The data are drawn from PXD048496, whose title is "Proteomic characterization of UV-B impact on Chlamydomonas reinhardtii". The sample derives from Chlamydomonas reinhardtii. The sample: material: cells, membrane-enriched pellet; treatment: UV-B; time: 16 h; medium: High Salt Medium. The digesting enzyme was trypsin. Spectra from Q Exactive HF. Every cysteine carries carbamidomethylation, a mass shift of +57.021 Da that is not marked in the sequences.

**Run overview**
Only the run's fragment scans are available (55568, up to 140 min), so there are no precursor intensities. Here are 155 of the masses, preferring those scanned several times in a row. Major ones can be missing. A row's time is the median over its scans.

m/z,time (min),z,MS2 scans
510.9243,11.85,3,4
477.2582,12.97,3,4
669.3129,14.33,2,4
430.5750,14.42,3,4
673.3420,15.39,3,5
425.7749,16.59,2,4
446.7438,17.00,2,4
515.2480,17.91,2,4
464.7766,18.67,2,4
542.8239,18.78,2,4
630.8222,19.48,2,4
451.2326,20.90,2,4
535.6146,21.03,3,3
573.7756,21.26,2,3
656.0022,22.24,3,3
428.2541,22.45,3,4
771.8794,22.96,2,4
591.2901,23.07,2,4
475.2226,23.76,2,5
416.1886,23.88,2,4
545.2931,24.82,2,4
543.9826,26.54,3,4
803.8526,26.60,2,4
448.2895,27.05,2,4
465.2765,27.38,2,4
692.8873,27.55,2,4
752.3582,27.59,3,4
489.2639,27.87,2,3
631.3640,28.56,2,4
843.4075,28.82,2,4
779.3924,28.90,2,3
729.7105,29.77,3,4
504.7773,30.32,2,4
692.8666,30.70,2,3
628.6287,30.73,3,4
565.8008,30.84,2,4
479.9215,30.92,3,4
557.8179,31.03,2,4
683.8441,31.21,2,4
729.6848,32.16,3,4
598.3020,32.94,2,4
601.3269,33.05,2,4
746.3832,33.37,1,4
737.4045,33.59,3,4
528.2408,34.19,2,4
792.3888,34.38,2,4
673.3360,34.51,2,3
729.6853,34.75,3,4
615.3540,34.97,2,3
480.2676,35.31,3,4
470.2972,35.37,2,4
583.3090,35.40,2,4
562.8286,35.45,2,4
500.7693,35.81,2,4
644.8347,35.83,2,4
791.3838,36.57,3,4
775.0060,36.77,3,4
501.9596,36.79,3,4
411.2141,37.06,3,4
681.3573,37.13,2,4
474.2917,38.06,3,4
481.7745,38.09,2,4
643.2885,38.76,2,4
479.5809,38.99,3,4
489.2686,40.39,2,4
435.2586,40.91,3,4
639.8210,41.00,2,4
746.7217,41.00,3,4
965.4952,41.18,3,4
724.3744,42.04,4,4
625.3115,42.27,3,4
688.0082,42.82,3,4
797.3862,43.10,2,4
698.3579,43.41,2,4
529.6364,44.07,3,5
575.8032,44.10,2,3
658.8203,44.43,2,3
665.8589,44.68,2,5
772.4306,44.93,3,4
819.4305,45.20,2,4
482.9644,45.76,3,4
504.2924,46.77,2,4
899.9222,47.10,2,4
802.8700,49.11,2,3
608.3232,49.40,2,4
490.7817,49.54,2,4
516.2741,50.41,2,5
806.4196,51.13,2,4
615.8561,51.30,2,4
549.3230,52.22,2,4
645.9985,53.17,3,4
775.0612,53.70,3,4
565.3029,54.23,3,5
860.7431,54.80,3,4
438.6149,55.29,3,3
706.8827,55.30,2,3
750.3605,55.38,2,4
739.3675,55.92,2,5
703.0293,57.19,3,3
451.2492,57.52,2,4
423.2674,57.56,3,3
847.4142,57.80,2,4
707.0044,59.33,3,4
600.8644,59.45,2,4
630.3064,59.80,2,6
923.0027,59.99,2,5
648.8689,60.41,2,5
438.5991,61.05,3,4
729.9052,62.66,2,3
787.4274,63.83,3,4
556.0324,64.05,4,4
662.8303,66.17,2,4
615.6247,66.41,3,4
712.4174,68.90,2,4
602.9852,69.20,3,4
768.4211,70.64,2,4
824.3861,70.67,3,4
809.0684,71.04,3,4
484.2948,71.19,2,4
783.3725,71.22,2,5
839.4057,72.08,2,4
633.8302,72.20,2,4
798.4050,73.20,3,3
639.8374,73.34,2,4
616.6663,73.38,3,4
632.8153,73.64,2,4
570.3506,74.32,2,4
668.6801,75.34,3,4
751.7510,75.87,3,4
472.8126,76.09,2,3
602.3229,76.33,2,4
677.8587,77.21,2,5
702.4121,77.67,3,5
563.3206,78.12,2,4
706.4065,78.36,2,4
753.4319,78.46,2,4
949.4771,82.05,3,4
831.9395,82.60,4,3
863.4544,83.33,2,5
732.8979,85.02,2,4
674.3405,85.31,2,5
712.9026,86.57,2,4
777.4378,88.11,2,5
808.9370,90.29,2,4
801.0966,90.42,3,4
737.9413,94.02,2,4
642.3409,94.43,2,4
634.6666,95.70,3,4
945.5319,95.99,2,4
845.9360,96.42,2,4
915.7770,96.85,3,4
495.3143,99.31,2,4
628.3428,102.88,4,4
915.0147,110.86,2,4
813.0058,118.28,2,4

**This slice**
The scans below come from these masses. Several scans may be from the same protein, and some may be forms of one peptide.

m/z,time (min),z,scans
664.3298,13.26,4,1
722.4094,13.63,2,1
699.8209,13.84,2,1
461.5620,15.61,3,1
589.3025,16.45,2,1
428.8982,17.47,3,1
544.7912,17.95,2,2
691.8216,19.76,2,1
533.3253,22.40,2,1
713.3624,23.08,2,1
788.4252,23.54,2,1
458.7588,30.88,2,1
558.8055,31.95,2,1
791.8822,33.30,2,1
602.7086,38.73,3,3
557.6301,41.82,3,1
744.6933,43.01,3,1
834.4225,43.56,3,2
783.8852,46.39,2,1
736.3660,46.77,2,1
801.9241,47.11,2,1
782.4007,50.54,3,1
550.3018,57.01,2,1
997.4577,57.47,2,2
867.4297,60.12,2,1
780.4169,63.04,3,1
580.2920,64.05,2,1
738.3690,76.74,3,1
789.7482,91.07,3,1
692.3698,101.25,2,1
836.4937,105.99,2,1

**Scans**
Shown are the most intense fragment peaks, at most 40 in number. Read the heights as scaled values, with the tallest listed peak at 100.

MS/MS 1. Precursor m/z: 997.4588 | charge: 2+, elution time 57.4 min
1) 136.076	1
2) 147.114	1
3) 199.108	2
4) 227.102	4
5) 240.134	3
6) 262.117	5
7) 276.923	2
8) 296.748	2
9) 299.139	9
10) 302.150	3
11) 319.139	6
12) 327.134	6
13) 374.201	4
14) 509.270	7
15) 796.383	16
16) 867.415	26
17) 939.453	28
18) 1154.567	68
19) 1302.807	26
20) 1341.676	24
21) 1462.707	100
Ions assigned: {"147.114": "y1", "796.383": "y7", "867.415": "y8", "1154.567": "y11", "327.134": "b2", "299.139": "a2", "136.076": "imm Y"}
Ranking: {"YYTPEWSTVASQASFEK": "90%"}

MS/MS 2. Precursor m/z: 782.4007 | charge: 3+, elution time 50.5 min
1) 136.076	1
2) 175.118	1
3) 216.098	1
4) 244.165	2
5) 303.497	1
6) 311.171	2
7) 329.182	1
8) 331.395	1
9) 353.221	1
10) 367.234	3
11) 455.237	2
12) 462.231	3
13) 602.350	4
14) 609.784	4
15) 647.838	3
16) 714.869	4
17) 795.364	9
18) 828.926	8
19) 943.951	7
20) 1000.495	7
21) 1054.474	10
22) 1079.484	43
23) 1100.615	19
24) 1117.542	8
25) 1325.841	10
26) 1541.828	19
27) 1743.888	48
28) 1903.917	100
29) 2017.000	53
Ions assigned: {"175.118": "y1", "602.350": "y5", "1100.615": "y10", "714.869": "y13(2+)", "1541.828": "y14", "828.926": "y15(2+)", "1743.888": "y16", "1903.917": "y17", "2017.000": "y18", "329.182": "b3", "943.951": "y17-NH3(2+)", "1000.495": "y18-NH3(2+)", "311.171": "b3-H2O", "216.098": "int. SQ"}
Ranking: {"ISQICSDLNVDGIRGDIVTNR": "90%"}

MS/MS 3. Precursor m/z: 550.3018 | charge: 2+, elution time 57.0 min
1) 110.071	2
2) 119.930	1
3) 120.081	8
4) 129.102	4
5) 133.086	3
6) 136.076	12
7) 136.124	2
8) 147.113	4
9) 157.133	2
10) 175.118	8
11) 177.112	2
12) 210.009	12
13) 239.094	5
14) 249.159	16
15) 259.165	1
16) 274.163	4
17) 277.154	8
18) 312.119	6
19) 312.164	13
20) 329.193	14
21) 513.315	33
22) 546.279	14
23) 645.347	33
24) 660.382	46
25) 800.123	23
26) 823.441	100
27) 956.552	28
Ions assigned: {"175.118": "y1", "329.193": "y3", "513.315": "y5", "660.382": "y6", "823.441": "y7", "277.154": "b2", "312.164": "y3-NH3", "249.159": "a2", "120.081": "imm F", "136.076": "imm Y"}
Ranking: {"LYYFAIPGR": "99%"}

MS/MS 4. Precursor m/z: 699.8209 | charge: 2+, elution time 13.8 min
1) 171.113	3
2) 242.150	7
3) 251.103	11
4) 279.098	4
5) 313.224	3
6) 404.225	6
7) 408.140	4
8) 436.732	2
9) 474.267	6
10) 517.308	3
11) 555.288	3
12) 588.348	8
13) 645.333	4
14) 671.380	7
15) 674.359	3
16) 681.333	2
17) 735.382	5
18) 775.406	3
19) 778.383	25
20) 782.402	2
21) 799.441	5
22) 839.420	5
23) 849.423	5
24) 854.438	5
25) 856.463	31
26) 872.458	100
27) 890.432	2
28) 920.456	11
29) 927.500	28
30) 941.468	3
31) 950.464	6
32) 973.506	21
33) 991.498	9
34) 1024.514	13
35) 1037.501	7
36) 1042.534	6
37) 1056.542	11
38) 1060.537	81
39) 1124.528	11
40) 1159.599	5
Ions assigned: {"404.225": "y3", "517.308": "y4", "588.348": "y5", "735.382": "y6", "920.456": "y8", "991.498": "y9", "279.098": "b2", "408.140": "b3", "671.380": "y6-CH4SO", "799.441": "y7-CH4SO", "856.463": "y8-CH4SO", "927.500": "y9-CH4SO", "1056.542": "y10-CH4SO", "251.103": "a2"}
Ranking: {"DYEAGQM(ox)ALTQR": "99%"}

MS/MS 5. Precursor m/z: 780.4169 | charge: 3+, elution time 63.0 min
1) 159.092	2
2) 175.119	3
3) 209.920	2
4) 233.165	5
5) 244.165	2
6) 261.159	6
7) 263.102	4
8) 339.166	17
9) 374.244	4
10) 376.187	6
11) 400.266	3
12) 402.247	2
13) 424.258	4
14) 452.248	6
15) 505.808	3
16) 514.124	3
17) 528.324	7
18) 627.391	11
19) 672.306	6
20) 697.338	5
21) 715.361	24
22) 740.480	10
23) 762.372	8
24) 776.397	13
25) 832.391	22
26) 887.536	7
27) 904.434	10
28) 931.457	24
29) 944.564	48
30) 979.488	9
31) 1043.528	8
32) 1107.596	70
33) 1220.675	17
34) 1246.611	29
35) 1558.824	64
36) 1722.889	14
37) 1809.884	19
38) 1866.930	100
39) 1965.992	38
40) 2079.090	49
Ions assigned: {"175.119": "y1", "505.808": "y8(2+)", "776.397": "y13(2+)", "1722.889": "y15", "1809.884": "y16", "1866.930": "y17", "1965.992": "y18", "2079.090": "y19", "261.159": "b2", "374.244": "b3", "233.165": "a2"}
Ranking: {"FILVGSGNPEEGELRPQLLDR": "90%"}

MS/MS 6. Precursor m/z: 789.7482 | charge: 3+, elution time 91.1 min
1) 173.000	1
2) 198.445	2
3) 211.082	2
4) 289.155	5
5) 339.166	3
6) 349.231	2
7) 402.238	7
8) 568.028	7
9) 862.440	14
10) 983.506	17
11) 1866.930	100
Ions assigned: {"1866.930": "y17", "983.506": "y18(2+)", "289.155": "b2", "402.238": "b3", "862.440": "b16(2+)"}
Ranking: {"(fo)-FILVGSGNPEEGELRPQLLDR": "35%"}

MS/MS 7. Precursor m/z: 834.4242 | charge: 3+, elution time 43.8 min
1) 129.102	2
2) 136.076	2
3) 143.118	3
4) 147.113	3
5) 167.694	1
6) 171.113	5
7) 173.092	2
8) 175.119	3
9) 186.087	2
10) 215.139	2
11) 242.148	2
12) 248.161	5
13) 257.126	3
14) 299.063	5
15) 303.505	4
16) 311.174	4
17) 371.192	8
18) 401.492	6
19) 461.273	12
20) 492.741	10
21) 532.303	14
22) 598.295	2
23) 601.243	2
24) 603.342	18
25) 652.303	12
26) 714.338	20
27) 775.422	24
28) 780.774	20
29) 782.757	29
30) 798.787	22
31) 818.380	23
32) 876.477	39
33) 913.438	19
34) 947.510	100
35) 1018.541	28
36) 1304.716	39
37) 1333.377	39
Ions assigned: {"147.113": "y1", "248.161": "y2", "461.273": "y4", "532.303": "y5", "603.342": "y6", "775.422": "y8", "876.477": "y9", "947.510": "y10", "1018.541": "y11", "171.113": "b2", "242.148": "b3", "371.192": "b4", "714.338": "b8", "913.438": "b11", "129.102": "y1-H2O", "143.118": "a2", "173.092": "int. AT", "186.087": "int. NA", "257.126": "int. NAA"}
Ranking: {"AVAEASNAAAGAAAATGQAATTAAANVTK": "99%"}

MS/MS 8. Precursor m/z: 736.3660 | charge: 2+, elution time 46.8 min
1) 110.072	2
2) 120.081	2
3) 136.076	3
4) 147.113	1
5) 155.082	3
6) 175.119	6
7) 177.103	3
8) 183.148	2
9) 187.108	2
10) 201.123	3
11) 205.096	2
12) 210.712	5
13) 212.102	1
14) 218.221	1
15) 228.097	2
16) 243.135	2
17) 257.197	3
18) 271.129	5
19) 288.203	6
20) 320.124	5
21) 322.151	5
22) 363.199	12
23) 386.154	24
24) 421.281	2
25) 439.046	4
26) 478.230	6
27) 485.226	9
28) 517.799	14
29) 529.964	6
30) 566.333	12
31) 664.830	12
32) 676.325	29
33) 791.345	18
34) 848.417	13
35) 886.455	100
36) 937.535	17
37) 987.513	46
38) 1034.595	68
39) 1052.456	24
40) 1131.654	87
Ions assigned: {"175.119": "y1", "363.199": "y3", "478.230": "y4", "676.325": "y6", "886.455": "y8", "987.513": "y9", "271.129": "b2", "386.154": "b3", "485.226": "b4", "243.135": "a2", "201.123": "int. VT"}
Ranking: {"(fo)-IEDVTPIPTDSTR": "90%"}

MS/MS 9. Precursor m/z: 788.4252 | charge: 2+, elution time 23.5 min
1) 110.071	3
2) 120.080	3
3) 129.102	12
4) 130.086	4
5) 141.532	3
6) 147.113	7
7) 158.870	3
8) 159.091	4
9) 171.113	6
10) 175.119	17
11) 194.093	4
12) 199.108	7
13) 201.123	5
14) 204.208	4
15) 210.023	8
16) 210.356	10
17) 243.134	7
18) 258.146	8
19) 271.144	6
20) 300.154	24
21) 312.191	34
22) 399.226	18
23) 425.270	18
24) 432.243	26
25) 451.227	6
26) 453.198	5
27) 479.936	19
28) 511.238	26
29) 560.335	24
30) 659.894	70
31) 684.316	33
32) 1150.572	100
Ions assigned: {"147.113": "y1", "432.243": "y4", "560.335": "y5", "1150.572": "y11", "199.108": "b2", "312.191": "b3", "425.270": "b4", "129.102": "y1-H2O", "130.086": "y1-NH3", "171.113": "a2", "201.123": "int. IS", "258.146": "int. ISG"}
Ranking: {"TPLIISGMSDKPSTK selected as M+1": "85%"}

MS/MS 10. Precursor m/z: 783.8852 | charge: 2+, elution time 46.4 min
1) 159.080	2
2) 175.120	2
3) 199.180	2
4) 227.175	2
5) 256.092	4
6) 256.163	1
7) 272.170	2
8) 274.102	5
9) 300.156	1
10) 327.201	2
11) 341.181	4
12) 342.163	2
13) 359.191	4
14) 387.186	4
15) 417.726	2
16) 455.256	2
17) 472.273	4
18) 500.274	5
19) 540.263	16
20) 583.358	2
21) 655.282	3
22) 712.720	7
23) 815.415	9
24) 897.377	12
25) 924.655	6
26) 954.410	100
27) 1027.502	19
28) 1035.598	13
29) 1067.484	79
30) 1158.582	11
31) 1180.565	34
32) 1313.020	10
Ions assigned: {"175.120": "y1", "540.263": "y4", "655.282": "y5", "897.377": "y8", "954.410": "y9", "1067.484": "y10", "1180.565": "y11", "274.102": "b3", "387.186": "b4", "500.274": "b5", "1027.502": "b11", "256.092": "b3-H2O", "359.191": "a4", "472.273": "a5", "199.180": "int. IL-CO", "227.175": "int. IL"}
Ranking: {"GTDILLGGNADYMAR": "99%"}

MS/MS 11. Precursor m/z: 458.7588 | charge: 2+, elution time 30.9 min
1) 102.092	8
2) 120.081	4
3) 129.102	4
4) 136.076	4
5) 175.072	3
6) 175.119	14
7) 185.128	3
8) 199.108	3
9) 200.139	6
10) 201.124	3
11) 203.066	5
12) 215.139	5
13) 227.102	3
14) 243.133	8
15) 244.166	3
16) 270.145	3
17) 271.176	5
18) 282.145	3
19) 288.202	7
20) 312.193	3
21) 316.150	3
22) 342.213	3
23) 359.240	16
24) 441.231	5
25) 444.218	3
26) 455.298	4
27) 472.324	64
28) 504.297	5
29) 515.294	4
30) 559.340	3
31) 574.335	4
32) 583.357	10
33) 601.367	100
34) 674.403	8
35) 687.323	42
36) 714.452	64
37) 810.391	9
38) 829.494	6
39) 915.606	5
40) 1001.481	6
Ions assigned: {"175.119": "y1", "288.202": "y2", "359.240": "y3", "472.324": "y4", "601.367": "y5", "714.452": "y6", "203.066": "b2", "316.150": "b3", "271.176": "y2-NH3", "342.213": "y3-NH3", "455.298": "y4-NH3", "583.357": "y5-H2O", "175.072": "a2", "185.128": "int. LA", "215.139": "int. LE-CO", "243.133": "int. LE"}
Ranking: {"SDLELALR": "99%"}

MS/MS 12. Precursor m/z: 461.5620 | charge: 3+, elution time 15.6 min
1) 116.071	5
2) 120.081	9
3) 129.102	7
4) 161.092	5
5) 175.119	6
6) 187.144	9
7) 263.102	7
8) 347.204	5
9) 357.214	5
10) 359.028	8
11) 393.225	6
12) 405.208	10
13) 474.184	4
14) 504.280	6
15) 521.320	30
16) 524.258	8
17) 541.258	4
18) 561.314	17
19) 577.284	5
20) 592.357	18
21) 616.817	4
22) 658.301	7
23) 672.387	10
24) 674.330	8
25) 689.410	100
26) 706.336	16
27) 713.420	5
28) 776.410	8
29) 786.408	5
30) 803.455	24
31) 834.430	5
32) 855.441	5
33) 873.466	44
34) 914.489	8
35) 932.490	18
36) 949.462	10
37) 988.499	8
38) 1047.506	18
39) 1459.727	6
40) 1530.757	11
Ions assigned: {"521.320": "y4", "592.357": "y5", "689.410": "y6", "803.455": "y7", "932.490": "y8", "524.258": "y9(2+)", "129.102": "y1-H2O", "672.387": "y6-NH3", "914.489": "y8-H2O", "161.092": "a2", "263.102": "int. FD", "120.081": "imm F"}
Ranking: {"STFDENPAAFRK": "99%"}
Further peaks fit a co-eluting peptide: VTLALDKDDPAKEDSVK, 4+, precursor 461.75. Ions: y5 577.284, y8 873.466, y9 988.499, y13 1459.727, y14 1530.757

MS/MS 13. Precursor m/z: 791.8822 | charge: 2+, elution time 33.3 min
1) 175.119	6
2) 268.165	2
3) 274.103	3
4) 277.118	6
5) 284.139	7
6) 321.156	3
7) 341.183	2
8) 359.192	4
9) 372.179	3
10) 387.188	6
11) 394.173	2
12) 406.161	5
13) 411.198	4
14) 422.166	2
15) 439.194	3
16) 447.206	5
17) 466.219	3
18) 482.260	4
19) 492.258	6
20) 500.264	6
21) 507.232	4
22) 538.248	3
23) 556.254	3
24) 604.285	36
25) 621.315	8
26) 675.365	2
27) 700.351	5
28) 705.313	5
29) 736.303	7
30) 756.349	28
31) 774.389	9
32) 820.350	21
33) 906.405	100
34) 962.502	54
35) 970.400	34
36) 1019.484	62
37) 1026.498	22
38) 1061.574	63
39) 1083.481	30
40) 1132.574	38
Against scan 10, this peptide measures about 15.99 Da heavier. Shared peaks include that scan's b3, b4, b5 and y1. Shifted by that mass: scan 10's y4 to 556.254, y9 to 970.400, y10 to 1083.481.
Ions assigned: {"175.119": "y1", "556.254": "y4", "970.400": "y9", "1083.481": "y10", "274.103": "b3", "387.188": "b4", "500.264": "b5", "492.258": "y4-CH4SO", "906.405": "y9-CH4SO", "1019.484": "y10-CH4SO", "1132.574": "y11-CH4SO", "482.260": "b5-H2O", "359.192": "a4"}
Ranking: {"GTDILLGGNADYM(ox)AR": "90%"}

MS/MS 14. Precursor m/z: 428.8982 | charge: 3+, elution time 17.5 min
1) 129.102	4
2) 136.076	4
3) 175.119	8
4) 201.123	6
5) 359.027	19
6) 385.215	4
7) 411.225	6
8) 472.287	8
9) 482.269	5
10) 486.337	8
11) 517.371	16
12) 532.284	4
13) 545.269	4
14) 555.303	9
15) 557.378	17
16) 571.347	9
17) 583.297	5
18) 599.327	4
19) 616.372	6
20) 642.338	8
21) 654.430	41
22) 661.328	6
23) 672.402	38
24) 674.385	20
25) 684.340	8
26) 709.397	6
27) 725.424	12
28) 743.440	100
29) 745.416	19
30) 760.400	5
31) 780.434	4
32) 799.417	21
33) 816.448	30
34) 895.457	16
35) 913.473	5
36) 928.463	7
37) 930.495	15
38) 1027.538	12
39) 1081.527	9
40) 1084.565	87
Ions assigned: {"175.119": "y1", "816.448": "y7", "930.495": "y8", "1027.538": "y9", "1084.565": "y10", "599.327": "y11(2+)", "201.123": "b2", "555.303": "y5-NH3", "799.417": "y7-NH3", "642.338": "int. PFGPSR"}
Ranking: {"SLGPNPFGPSRR": "99%"}
Further peaks fit a co-eluting peptide: AYVDALGEDADKYKR, 4+, precursor 429.22. Ions: y5 709.397, y6 780.434, y7 895.457, y9 1081.527

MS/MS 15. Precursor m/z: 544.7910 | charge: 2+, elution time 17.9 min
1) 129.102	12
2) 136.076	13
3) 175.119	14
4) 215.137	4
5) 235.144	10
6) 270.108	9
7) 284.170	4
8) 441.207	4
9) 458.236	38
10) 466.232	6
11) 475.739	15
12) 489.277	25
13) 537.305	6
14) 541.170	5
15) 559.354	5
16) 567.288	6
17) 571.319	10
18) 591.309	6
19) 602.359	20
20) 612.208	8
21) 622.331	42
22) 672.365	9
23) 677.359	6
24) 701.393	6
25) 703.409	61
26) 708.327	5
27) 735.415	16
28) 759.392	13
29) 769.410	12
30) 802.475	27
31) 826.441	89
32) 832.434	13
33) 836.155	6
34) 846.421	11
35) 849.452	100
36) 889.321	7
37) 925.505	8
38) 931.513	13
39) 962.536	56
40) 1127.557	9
Ions assigned: {"175.119": "y1", "458.236": "y4", "571.319": "y5", "672.365": "y6", "769.410": "y7", "826.441": "y8", "925.505": "y9", "441.207": "y4-NH3", "235.144": "a2", "136.076": "imm Y"}
Ranking: {"YVGPTIPADR": "99%"}
Further peaks fit a co-eluting peptide: ASEVTLGGSIR, 2+, precursor 545.30. Ions: y5 489.277, y6 602.359, y7 703.409, y8 802.475

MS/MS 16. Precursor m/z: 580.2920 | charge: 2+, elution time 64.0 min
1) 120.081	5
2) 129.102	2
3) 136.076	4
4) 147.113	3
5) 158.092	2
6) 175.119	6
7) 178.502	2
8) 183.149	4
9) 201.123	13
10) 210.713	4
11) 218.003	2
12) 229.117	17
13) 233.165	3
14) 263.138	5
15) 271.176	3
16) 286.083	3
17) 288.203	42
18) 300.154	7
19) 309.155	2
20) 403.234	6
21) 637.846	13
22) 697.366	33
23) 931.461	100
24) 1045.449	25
Ions assigned: {"175.119": "y1", "288.203": "y2", "403.234": "y3", "697.366": "y5", "931.461": "y7", "229.117": "b2", "300.154": "b3", "158.092": "y1-NH3", "271.176": "y2-NH3", "201.123": "a2", "120.081": "imm F", "136.076": "imm Y"}
Ranking: {"VEAYFFDIR": "99%"}

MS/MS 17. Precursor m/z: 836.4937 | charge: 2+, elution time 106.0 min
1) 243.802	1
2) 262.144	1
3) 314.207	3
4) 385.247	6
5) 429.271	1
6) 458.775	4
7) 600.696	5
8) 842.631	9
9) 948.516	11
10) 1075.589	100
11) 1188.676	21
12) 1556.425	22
Ions assigned: {"1075.589": "y10", "1188.676": "y11", "314.207": "b3", "385.247": "b4"}
Ranking: {"TLVAVLPAYLNALTGR": "90%"}

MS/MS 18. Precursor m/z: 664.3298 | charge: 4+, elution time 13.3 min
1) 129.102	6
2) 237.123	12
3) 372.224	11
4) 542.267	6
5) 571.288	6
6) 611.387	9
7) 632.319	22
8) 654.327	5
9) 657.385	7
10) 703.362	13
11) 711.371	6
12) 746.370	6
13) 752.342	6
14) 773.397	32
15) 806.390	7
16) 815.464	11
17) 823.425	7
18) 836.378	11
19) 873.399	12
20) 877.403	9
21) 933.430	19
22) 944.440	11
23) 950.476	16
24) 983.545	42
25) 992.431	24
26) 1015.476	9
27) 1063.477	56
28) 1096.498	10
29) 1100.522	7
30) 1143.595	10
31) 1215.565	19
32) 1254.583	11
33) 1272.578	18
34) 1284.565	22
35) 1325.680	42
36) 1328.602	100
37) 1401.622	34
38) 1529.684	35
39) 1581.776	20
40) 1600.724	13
Ions assigned: {"372.224": "y4", "657.385": "y7", "815.464": "y9", "983.545": "y11", "571.288": "b6", "1100.522": "b11", "1215.565": "b12", "1272.578": "b13", "1401.622": "b14", "1529.684": "b15", "1600.724": "b16", "836.378": "b17(2+)", "1254.583": "b27(2+)", "129.102": "y1-H2O", "711.371": "y16-H2O(2+)", "542.267": "b11-NH3(2+)"}
Ranking: {"KGGRGDVATEEDGEQAAPASAALTPAGK": "90%"}

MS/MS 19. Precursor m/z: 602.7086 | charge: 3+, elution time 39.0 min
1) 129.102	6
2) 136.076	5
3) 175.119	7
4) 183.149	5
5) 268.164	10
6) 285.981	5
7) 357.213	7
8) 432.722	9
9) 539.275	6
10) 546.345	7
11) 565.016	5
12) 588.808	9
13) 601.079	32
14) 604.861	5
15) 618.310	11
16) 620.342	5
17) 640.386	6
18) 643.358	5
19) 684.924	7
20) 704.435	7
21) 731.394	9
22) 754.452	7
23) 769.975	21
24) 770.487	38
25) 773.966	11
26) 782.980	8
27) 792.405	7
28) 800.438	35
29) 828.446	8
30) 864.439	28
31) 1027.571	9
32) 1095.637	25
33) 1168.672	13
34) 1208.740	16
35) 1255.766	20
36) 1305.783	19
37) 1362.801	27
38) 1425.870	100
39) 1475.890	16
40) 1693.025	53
Ions assigned: {"175.119": "y1", "1208.740": "y10", "754.452": "b8", "1095.637": "b11", "1305.783": "b13", "1475.890": "b15"}
Ranking: {"AGVSLLGRELVPLLGRR": "60%"}

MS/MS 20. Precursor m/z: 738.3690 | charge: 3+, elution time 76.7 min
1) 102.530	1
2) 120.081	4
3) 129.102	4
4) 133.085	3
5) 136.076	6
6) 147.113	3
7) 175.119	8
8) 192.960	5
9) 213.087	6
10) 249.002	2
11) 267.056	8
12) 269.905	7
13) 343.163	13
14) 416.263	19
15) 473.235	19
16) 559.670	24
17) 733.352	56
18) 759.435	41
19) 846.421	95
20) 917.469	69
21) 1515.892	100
Ions assigned: {"175.119": "y1", "416.263": "y3", "733.352": "y6", "846.421": "y7", "917.469": "y8", "343.163": "b3"}
Ranking: {"VDQVNALEPAMQALSDDQLR": "90%"}

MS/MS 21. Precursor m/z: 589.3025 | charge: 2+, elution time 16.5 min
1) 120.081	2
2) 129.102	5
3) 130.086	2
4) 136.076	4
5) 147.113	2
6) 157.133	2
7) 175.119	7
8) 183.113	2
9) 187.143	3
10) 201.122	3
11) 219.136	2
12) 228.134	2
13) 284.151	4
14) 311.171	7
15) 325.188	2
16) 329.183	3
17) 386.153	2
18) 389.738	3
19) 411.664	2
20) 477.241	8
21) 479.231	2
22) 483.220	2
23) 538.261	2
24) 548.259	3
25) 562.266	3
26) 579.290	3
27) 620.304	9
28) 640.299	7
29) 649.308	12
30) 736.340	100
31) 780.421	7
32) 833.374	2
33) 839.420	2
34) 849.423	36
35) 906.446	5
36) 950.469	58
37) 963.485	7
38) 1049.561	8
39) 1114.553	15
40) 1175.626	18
Ions assigned: {"175.119": "y1", "548.259": "y5", "649.308": "y6", "736.340": "y7", "849.423": "y8", "950.469": "y9", "228.134": "b3", "329.183": "b4", "311.171": "b4-H2O", "183.113": "int. VT-H2O", "201.122": "int. VT"}
Ranking: {"GAVTISTNMAGR": "99%"}

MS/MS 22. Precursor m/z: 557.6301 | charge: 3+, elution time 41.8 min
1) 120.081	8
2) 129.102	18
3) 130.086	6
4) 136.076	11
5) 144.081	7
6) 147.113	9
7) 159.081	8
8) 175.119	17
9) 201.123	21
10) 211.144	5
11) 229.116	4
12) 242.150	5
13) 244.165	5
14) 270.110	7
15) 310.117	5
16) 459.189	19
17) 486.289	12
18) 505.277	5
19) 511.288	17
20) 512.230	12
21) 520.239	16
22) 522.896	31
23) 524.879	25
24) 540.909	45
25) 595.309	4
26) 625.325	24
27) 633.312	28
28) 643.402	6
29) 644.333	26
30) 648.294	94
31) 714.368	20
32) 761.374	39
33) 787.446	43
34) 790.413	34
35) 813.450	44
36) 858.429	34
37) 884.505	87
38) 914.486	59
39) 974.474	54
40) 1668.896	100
Ions assigned: {"175.119": "y1", "520.239": "y4", "648.294": "y6", "761.374": "y7", "858.429": "y8", "813.450": "b7", "242.150": "int. LGA", "459.189": "int. PM(ox)VD"}
Ranking: {"KIPM(ox)VDLPLGATEDR": "90%"}

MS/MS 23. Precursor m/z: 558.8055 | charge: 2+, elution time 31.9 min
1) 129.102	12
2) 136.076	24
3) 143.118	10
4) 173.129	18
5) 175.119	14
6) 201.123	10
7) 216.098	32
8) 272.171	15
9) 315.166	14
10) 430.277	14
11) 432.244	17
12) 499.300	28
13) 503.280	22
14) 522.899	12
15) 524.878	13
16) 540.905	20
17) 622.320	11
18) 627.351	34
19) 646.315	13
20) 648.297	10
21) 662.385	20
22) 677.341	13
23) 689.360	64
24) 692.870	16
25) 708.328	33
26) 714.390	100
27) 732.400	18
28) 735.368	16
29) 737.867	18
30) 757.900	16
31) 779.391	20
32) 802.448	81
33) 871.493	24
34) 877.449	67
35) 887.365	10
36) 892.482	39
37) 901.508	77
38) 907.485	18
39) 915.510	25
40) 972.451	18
Ions assigned: {"432.244": "y4", "503.280": "y5", "689.360": "y6", "802.448": "y7", "901.508": "y8", "216.098": "b2", "315.166": "b3", "129.102": "y1-H2O"}
Ranking: {"SQVLWAGVEK": "99%"}

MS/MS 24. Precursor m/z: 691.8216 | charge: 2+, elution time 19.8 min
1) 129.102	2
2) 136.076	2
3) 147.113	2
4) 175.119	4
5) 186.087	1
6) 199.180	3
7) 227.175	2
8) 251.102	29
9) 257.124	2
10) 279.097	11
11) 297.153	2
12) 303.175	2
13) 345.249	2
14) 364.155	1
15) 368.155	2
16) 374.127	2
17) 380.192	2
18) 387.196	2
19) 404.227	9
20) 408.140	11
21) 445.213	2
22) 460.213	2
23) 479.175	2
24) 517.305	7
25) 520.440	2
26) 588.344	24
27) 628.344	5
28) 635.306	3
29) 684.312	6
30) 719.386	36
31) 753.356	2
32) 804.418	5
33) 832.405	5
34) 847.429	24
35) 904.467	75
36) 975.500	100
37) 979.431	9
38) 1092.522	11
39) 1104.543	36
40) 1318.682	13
Compared with scan 4, the neutral mass is about 16.00 Da lighter. The peaks in common include scan 4's b2, b3, y3, y4 and y5. Moved by the same mass: that scan's y6 to 719.386, y8 to 904.467, y9 to 975.500.
Ions assigned: {"175.119": "y1", "303.175": "y2", "404.227": "y3", "517.305": "y4", "588.344": "y5", "719.386": "y6", "904.467": "y8", "975.500": "y9", "1104.543": "y10", "279.097": "b2", "408.140": "b3", "479.175": "b4", "979.431": "b9", "387.196": "y3-NH3", "251.102": "a2", "186.087": "int. GQ", "257.124": "int. AGQ", "136.076": "imm Y"}
Ranking: {"DYEAGQMALTQR": "99%"}

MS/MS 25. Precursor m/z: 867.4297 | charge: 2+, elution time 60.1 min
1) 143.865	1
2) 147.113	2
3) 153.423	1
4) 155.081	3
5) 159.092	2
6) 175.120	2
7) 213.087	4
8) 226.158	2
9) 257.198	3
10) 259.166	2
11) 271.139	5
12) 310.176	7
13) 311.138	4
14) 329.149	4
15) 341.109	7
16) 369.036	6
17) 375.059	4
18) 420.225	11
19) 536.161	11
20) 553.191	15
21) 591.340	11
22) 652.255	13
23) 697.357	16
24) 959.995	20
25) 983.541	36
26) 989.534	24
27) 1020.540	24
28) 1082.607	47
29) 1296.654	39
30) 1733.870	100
Ions assigned: {"147.113": "y1", "310.176": "y2", "983.541": "y7", "1082.607": "y8", "591.340": "y9(2+)", "341.109": "b3", "553.191": "b5", "652.255": "b6", "420.225": "y3-H2O", "536.161": "b5-NH3"}
Ranking: {"(pyro)-QDNPDVVFRLEQYK": "90%"}

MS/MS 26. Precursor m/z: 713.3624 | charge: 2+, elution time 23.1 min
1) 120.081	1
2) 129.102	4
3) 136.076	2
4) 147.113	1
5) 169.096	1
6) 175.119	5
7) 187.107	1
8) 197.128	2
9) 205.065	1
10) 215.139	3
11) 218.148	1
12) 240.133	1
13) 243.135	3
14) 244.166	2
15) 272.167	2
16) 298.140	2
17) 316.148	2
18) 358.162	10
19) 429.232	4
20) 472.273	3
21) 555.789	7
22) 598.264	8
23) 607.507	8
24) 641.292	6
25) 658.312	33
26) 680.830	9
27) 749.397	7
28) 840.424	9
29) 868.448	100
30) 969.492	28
Ions assigned: {"175.119": "y1", "658.312": "y6", "868.448": "y8", "969.492": "y9", "243.135": "b2", "358.162": "b3", "641.292": "y6-NH3", "215.139": "a2", "298.140": "int. DVT-H2O", "316.148": "int. DVT"}
Ranking: {"IEDVTPIPTD(-h2o)STR": "50%", "IEDVTPIPTDS(-h2o)TR": "15%", "IEDVTPIPT(-h2o)DSTR": "10%", "IEDVTPIPTDST(-h2o)R": "10%"}
Same sequence; the site is what is uncertain.

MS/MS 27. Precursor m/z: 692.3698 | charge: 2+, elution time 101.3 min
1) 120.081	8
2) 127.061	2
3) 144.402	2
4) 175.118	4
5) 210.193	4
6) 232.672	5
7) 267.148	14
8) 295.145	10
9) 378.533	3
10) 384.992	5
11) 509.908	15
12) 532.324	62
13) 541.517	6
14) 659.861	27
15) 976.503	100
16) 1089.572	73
Ions assigned: {"175.118": "y1", "532.324": "y4", "976.503": "y8", "1089.572": "y9", "295.145": "b2", "267.148": "a2", "120.081": "imm F"}
Ranking: {"FFLSLEDPLFR": "90%"}

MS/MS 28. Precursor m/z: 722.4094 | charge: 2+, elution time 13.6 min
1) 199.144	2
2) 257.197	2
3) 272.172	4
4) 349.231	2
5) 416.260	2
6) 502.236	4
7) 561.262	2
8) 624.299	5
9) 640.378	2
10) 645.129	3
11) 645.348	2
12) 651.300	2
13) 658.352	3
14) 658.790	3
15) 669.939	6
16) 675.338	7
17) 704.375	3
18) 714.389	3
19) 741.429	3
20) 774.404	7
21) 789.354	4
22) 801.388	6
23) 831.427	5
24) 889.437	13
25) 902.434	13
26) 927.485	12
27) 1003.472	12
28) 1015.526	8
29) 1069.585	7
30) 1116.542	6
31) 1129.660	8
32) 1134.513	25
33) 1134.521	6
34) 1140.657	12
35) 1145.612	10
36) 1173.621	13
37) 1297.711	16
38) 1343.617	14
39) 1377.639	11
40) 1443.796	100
Ions assigned: {"1129.660": "y11", "1069.585": "b11", "1297.711": "b13"}
Ranking: {"TGRPVLVGTTSVEK": "60%"}

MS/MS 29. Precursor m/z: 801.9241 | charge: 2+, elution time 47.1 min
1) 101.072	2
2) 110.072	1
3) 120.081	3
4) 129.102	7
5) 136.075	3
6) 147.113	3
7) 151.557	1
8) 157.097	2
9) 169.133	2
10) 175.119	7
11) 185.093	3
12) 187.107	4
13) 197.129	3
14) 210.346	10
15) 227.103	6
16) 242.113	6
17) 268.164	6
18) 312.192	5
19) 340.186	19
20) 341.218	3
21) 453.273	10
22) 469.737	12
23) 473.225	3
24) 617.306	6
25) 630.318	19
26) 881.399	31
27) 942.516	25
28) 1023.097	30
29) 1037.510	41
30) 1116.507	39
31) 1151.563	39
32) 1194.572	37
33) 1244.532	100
Ions assigned: {"147.113": "y1", "227.103": "b2", "340.186": "b3", "453.273": "b4", "129.102": "y1-H2O", "312.192": "a3"}
Ranking: {"(fo)-TPLIISGMSDKPSTK": "35%"}

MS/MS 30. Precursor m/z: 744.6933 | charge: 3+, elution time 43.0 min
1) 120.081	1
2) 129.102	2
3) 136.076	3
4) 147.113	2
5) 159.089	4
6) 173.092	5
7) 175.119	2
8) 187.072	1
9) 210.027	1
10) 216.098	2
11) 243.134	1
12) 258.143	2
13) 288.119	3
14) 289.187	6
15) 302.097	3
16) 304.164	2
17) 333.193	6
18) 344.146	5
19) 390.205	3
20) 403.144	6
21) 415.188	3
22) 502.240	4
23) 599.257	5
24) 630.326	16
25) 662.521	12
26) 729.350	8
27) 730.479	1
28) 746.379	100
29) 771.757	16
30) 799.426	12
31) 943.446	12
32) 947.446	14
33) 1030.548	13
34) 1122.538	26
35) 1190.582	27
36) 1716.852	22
Ions assigned: {"147.113": "y1", "333.193": "y2", "630.326": "y5", "947.446": "y8", "1190.582": "y10", "1716.852": "y15", "173.092": "b2", "288.119": "b3", "403.144": "b4", "943.446": "b9", "129.102": "y1-H2O", "729.350": "y13-NH3(2+)", "302.097": "int. ADD", "344.146": "int. DDI", "159.089": "imm W"}
Ranking: {"TADDILEANVDKSTEPAEWK": "99%"}

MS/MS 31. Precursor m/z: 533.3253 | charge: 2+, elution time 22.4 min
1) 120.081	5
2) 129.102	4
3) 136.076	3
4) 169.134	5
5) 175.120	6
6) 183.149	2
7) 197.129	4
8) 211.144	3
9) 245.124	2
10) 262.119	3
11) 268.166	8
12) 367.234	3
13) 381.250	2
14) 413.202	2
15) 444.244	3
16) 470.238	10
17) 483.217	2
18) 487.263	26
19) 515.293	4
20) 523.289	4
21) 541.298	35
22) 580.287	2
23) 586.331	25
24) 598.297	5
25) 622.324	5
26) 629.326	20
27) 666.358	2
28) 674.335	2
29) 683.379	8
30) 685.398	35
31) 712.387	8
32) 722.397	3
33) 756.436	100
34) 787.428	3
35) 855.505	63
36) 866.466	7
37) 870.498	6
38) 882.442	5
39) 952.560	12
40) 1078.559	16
Ions assigned: {"175.120": "y1", "487.263": "y4", "586.331": "y5", "685.398": "y6", "756.436": "y7", "855.505": "y8", "952.560": "y9", "211.144": "b2", "381.250": "b4", "470.238": "y4-NH3", "183.149": "a2", "169.134": "int. PV-CO", "197.129": "int. PV", "268.166": "int. PVA", "367.234": "int. PVAV"}
Ranking: {"LPVAVVPTNR": "99%"}

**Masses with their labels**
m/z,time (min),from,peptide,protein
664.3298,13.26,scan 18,KGGRGDVATEEDGEQAAPASAALTPAGK,Uncharacterized protein (A0A2K3E5Y2)
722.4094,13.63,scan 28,TGRPVLVGTTSVEK (uncertain),"Protein translocase subunit SecA (A0A2K3D3X9), if the peptide is right"
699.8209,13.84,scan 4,DYEAGQM(ox)ALTQR,CHLI
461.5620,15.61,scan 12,STFDENPAAFRK,CHLI
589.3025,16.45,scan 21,GAVTISTNMAGR,Protein translocase subunit SecA (A0A2K3D3X9)
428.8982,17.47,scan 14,SLGPNPFGPSRR,RRM domain-containing protein (A8HQ72)
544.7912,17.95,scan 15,YVGPTIPADR,IFT172
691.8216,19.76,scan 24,DYEAGQMALTQR,CHLI
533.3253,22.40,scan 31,LPVAVVPTNR,Protein translocase subunit SecA (A0A2K3D3X9)
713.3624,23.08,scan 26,IEDVTPIPTD(-h2o)STR (site uncertain),RPS14
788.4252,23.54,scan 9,TPLIISGMSDKPSTK selected as M+1,Protein translocase subunit SecA (A0A2K3D3X9)
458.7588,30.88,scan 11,SDLELALR,RRM domain-containing protein (A8HQ72)
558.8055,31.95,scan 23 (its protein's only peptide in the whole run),SQVLWAGVEK,Amine oxidase domain-containing protein (A8J3K3) (rests on one peptide)
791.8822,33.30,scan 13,GTDILLGGNADYM(ox)AR,Protein translocase subunit SecA (A0A2K3D3X9)
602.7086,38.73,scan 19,AGVSLLGRELVPLLGRR (uncertain),"Uncharacterized protein (A0A2K3DEN6), if the peptide is right"
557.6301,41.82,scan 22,KIPM(ox)VDLPLGATEDR,CHLI
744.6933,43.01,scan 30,TADDILEANVDKSTEPAEWK,Protein translocase subunit SecA (A0A2K3D3X9)
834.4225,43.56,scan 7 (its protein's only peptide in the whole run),AVAEASNAAAGAAAATGQAATTAAANVTK,Uncharacterized protein (A0A2K3DRY6) (rests on one peptide)
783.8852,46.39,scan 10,GTDILLGGNADYMAR,Protein translocase subunit SecA (A0A2K3D3X9)
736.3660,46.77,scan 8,(fo)-IEDVTPIPTDSTR,RPS14
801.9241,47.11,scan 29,(fo)-TPLIISGMSDKPSTK (only a guess),"Protein translocase subunit SecA (A0A2K3D3X9), if the peptide is right"
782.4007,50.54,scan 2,ISQICSDLNVDGIRGDIVTNR,CHLI
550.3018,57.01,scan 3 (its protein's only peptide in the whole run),LYYFAIPGR,Uncharacterized protein (A8JBA7) (rests on one peptide)
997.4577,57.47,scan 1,YYTPEWSTVASQASFEK,Coatomer subunit zeta (A8JET7)
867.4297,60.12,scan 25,(pyro)-QDNPDVVFRLEQYK,Protein translocase subunit SecA (A0A2K3D3X9)
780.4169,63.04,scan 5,FILVGSGNPEEGELRPQLLDR,CHLI
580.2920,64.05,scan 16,VEAYFFDIR,Protein translocase subunit SecA (A0A2K3D3X9)
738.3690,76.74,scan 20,VDQVNALEPAMQALSDDQLR,Protein translocase subunit SecA (A0A2K3D3X9)
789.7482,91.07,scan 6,(fo)-FILVGSGNPEEGELRPQLLDR (only a guess),"CHLI, if the peptide is right"
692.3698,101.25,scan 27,FFLSLEDPLFR,Protein translocase subunit SecA (A0A2K3D3X9)
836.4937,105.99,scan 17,TLVAVLPAYLNALTGR,Protein translocase subunit SecA (A0A2K3D3X9)

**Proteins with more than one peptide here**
- Scans 2, 4, 5, 12, 22 and 24: 5 peptides of Magnesium-chelatase subunit ChlI, chloroplastic (CHLI, Q94FT3). These scans cover residues 168-182, 253-273, 297-320 and 341-361 of its 417 residues. Scan 6 may belong here too.
- Scans 9, 10, 13, 16, 17, 20, 21, 25, 27, 30 and 31: 10 peptides of Protein translocase subunit SecA (CHLRE_12g517900v5, A0A2K3D3X9). These scans cover residues 90-109, 174-189, 289-303, 456-465, 470-483, 549-575, 731-741, 778-786 and 827-846 of its 1029 residues. Scans 28 and 29 may belong here too.
- Scans 11 and 14: 2 peptides of RRM domain-containing protein (CHLRE_01g026450v5, A8HQ72). These scans cover residues 155-166 and 217-224 of its 338 residues.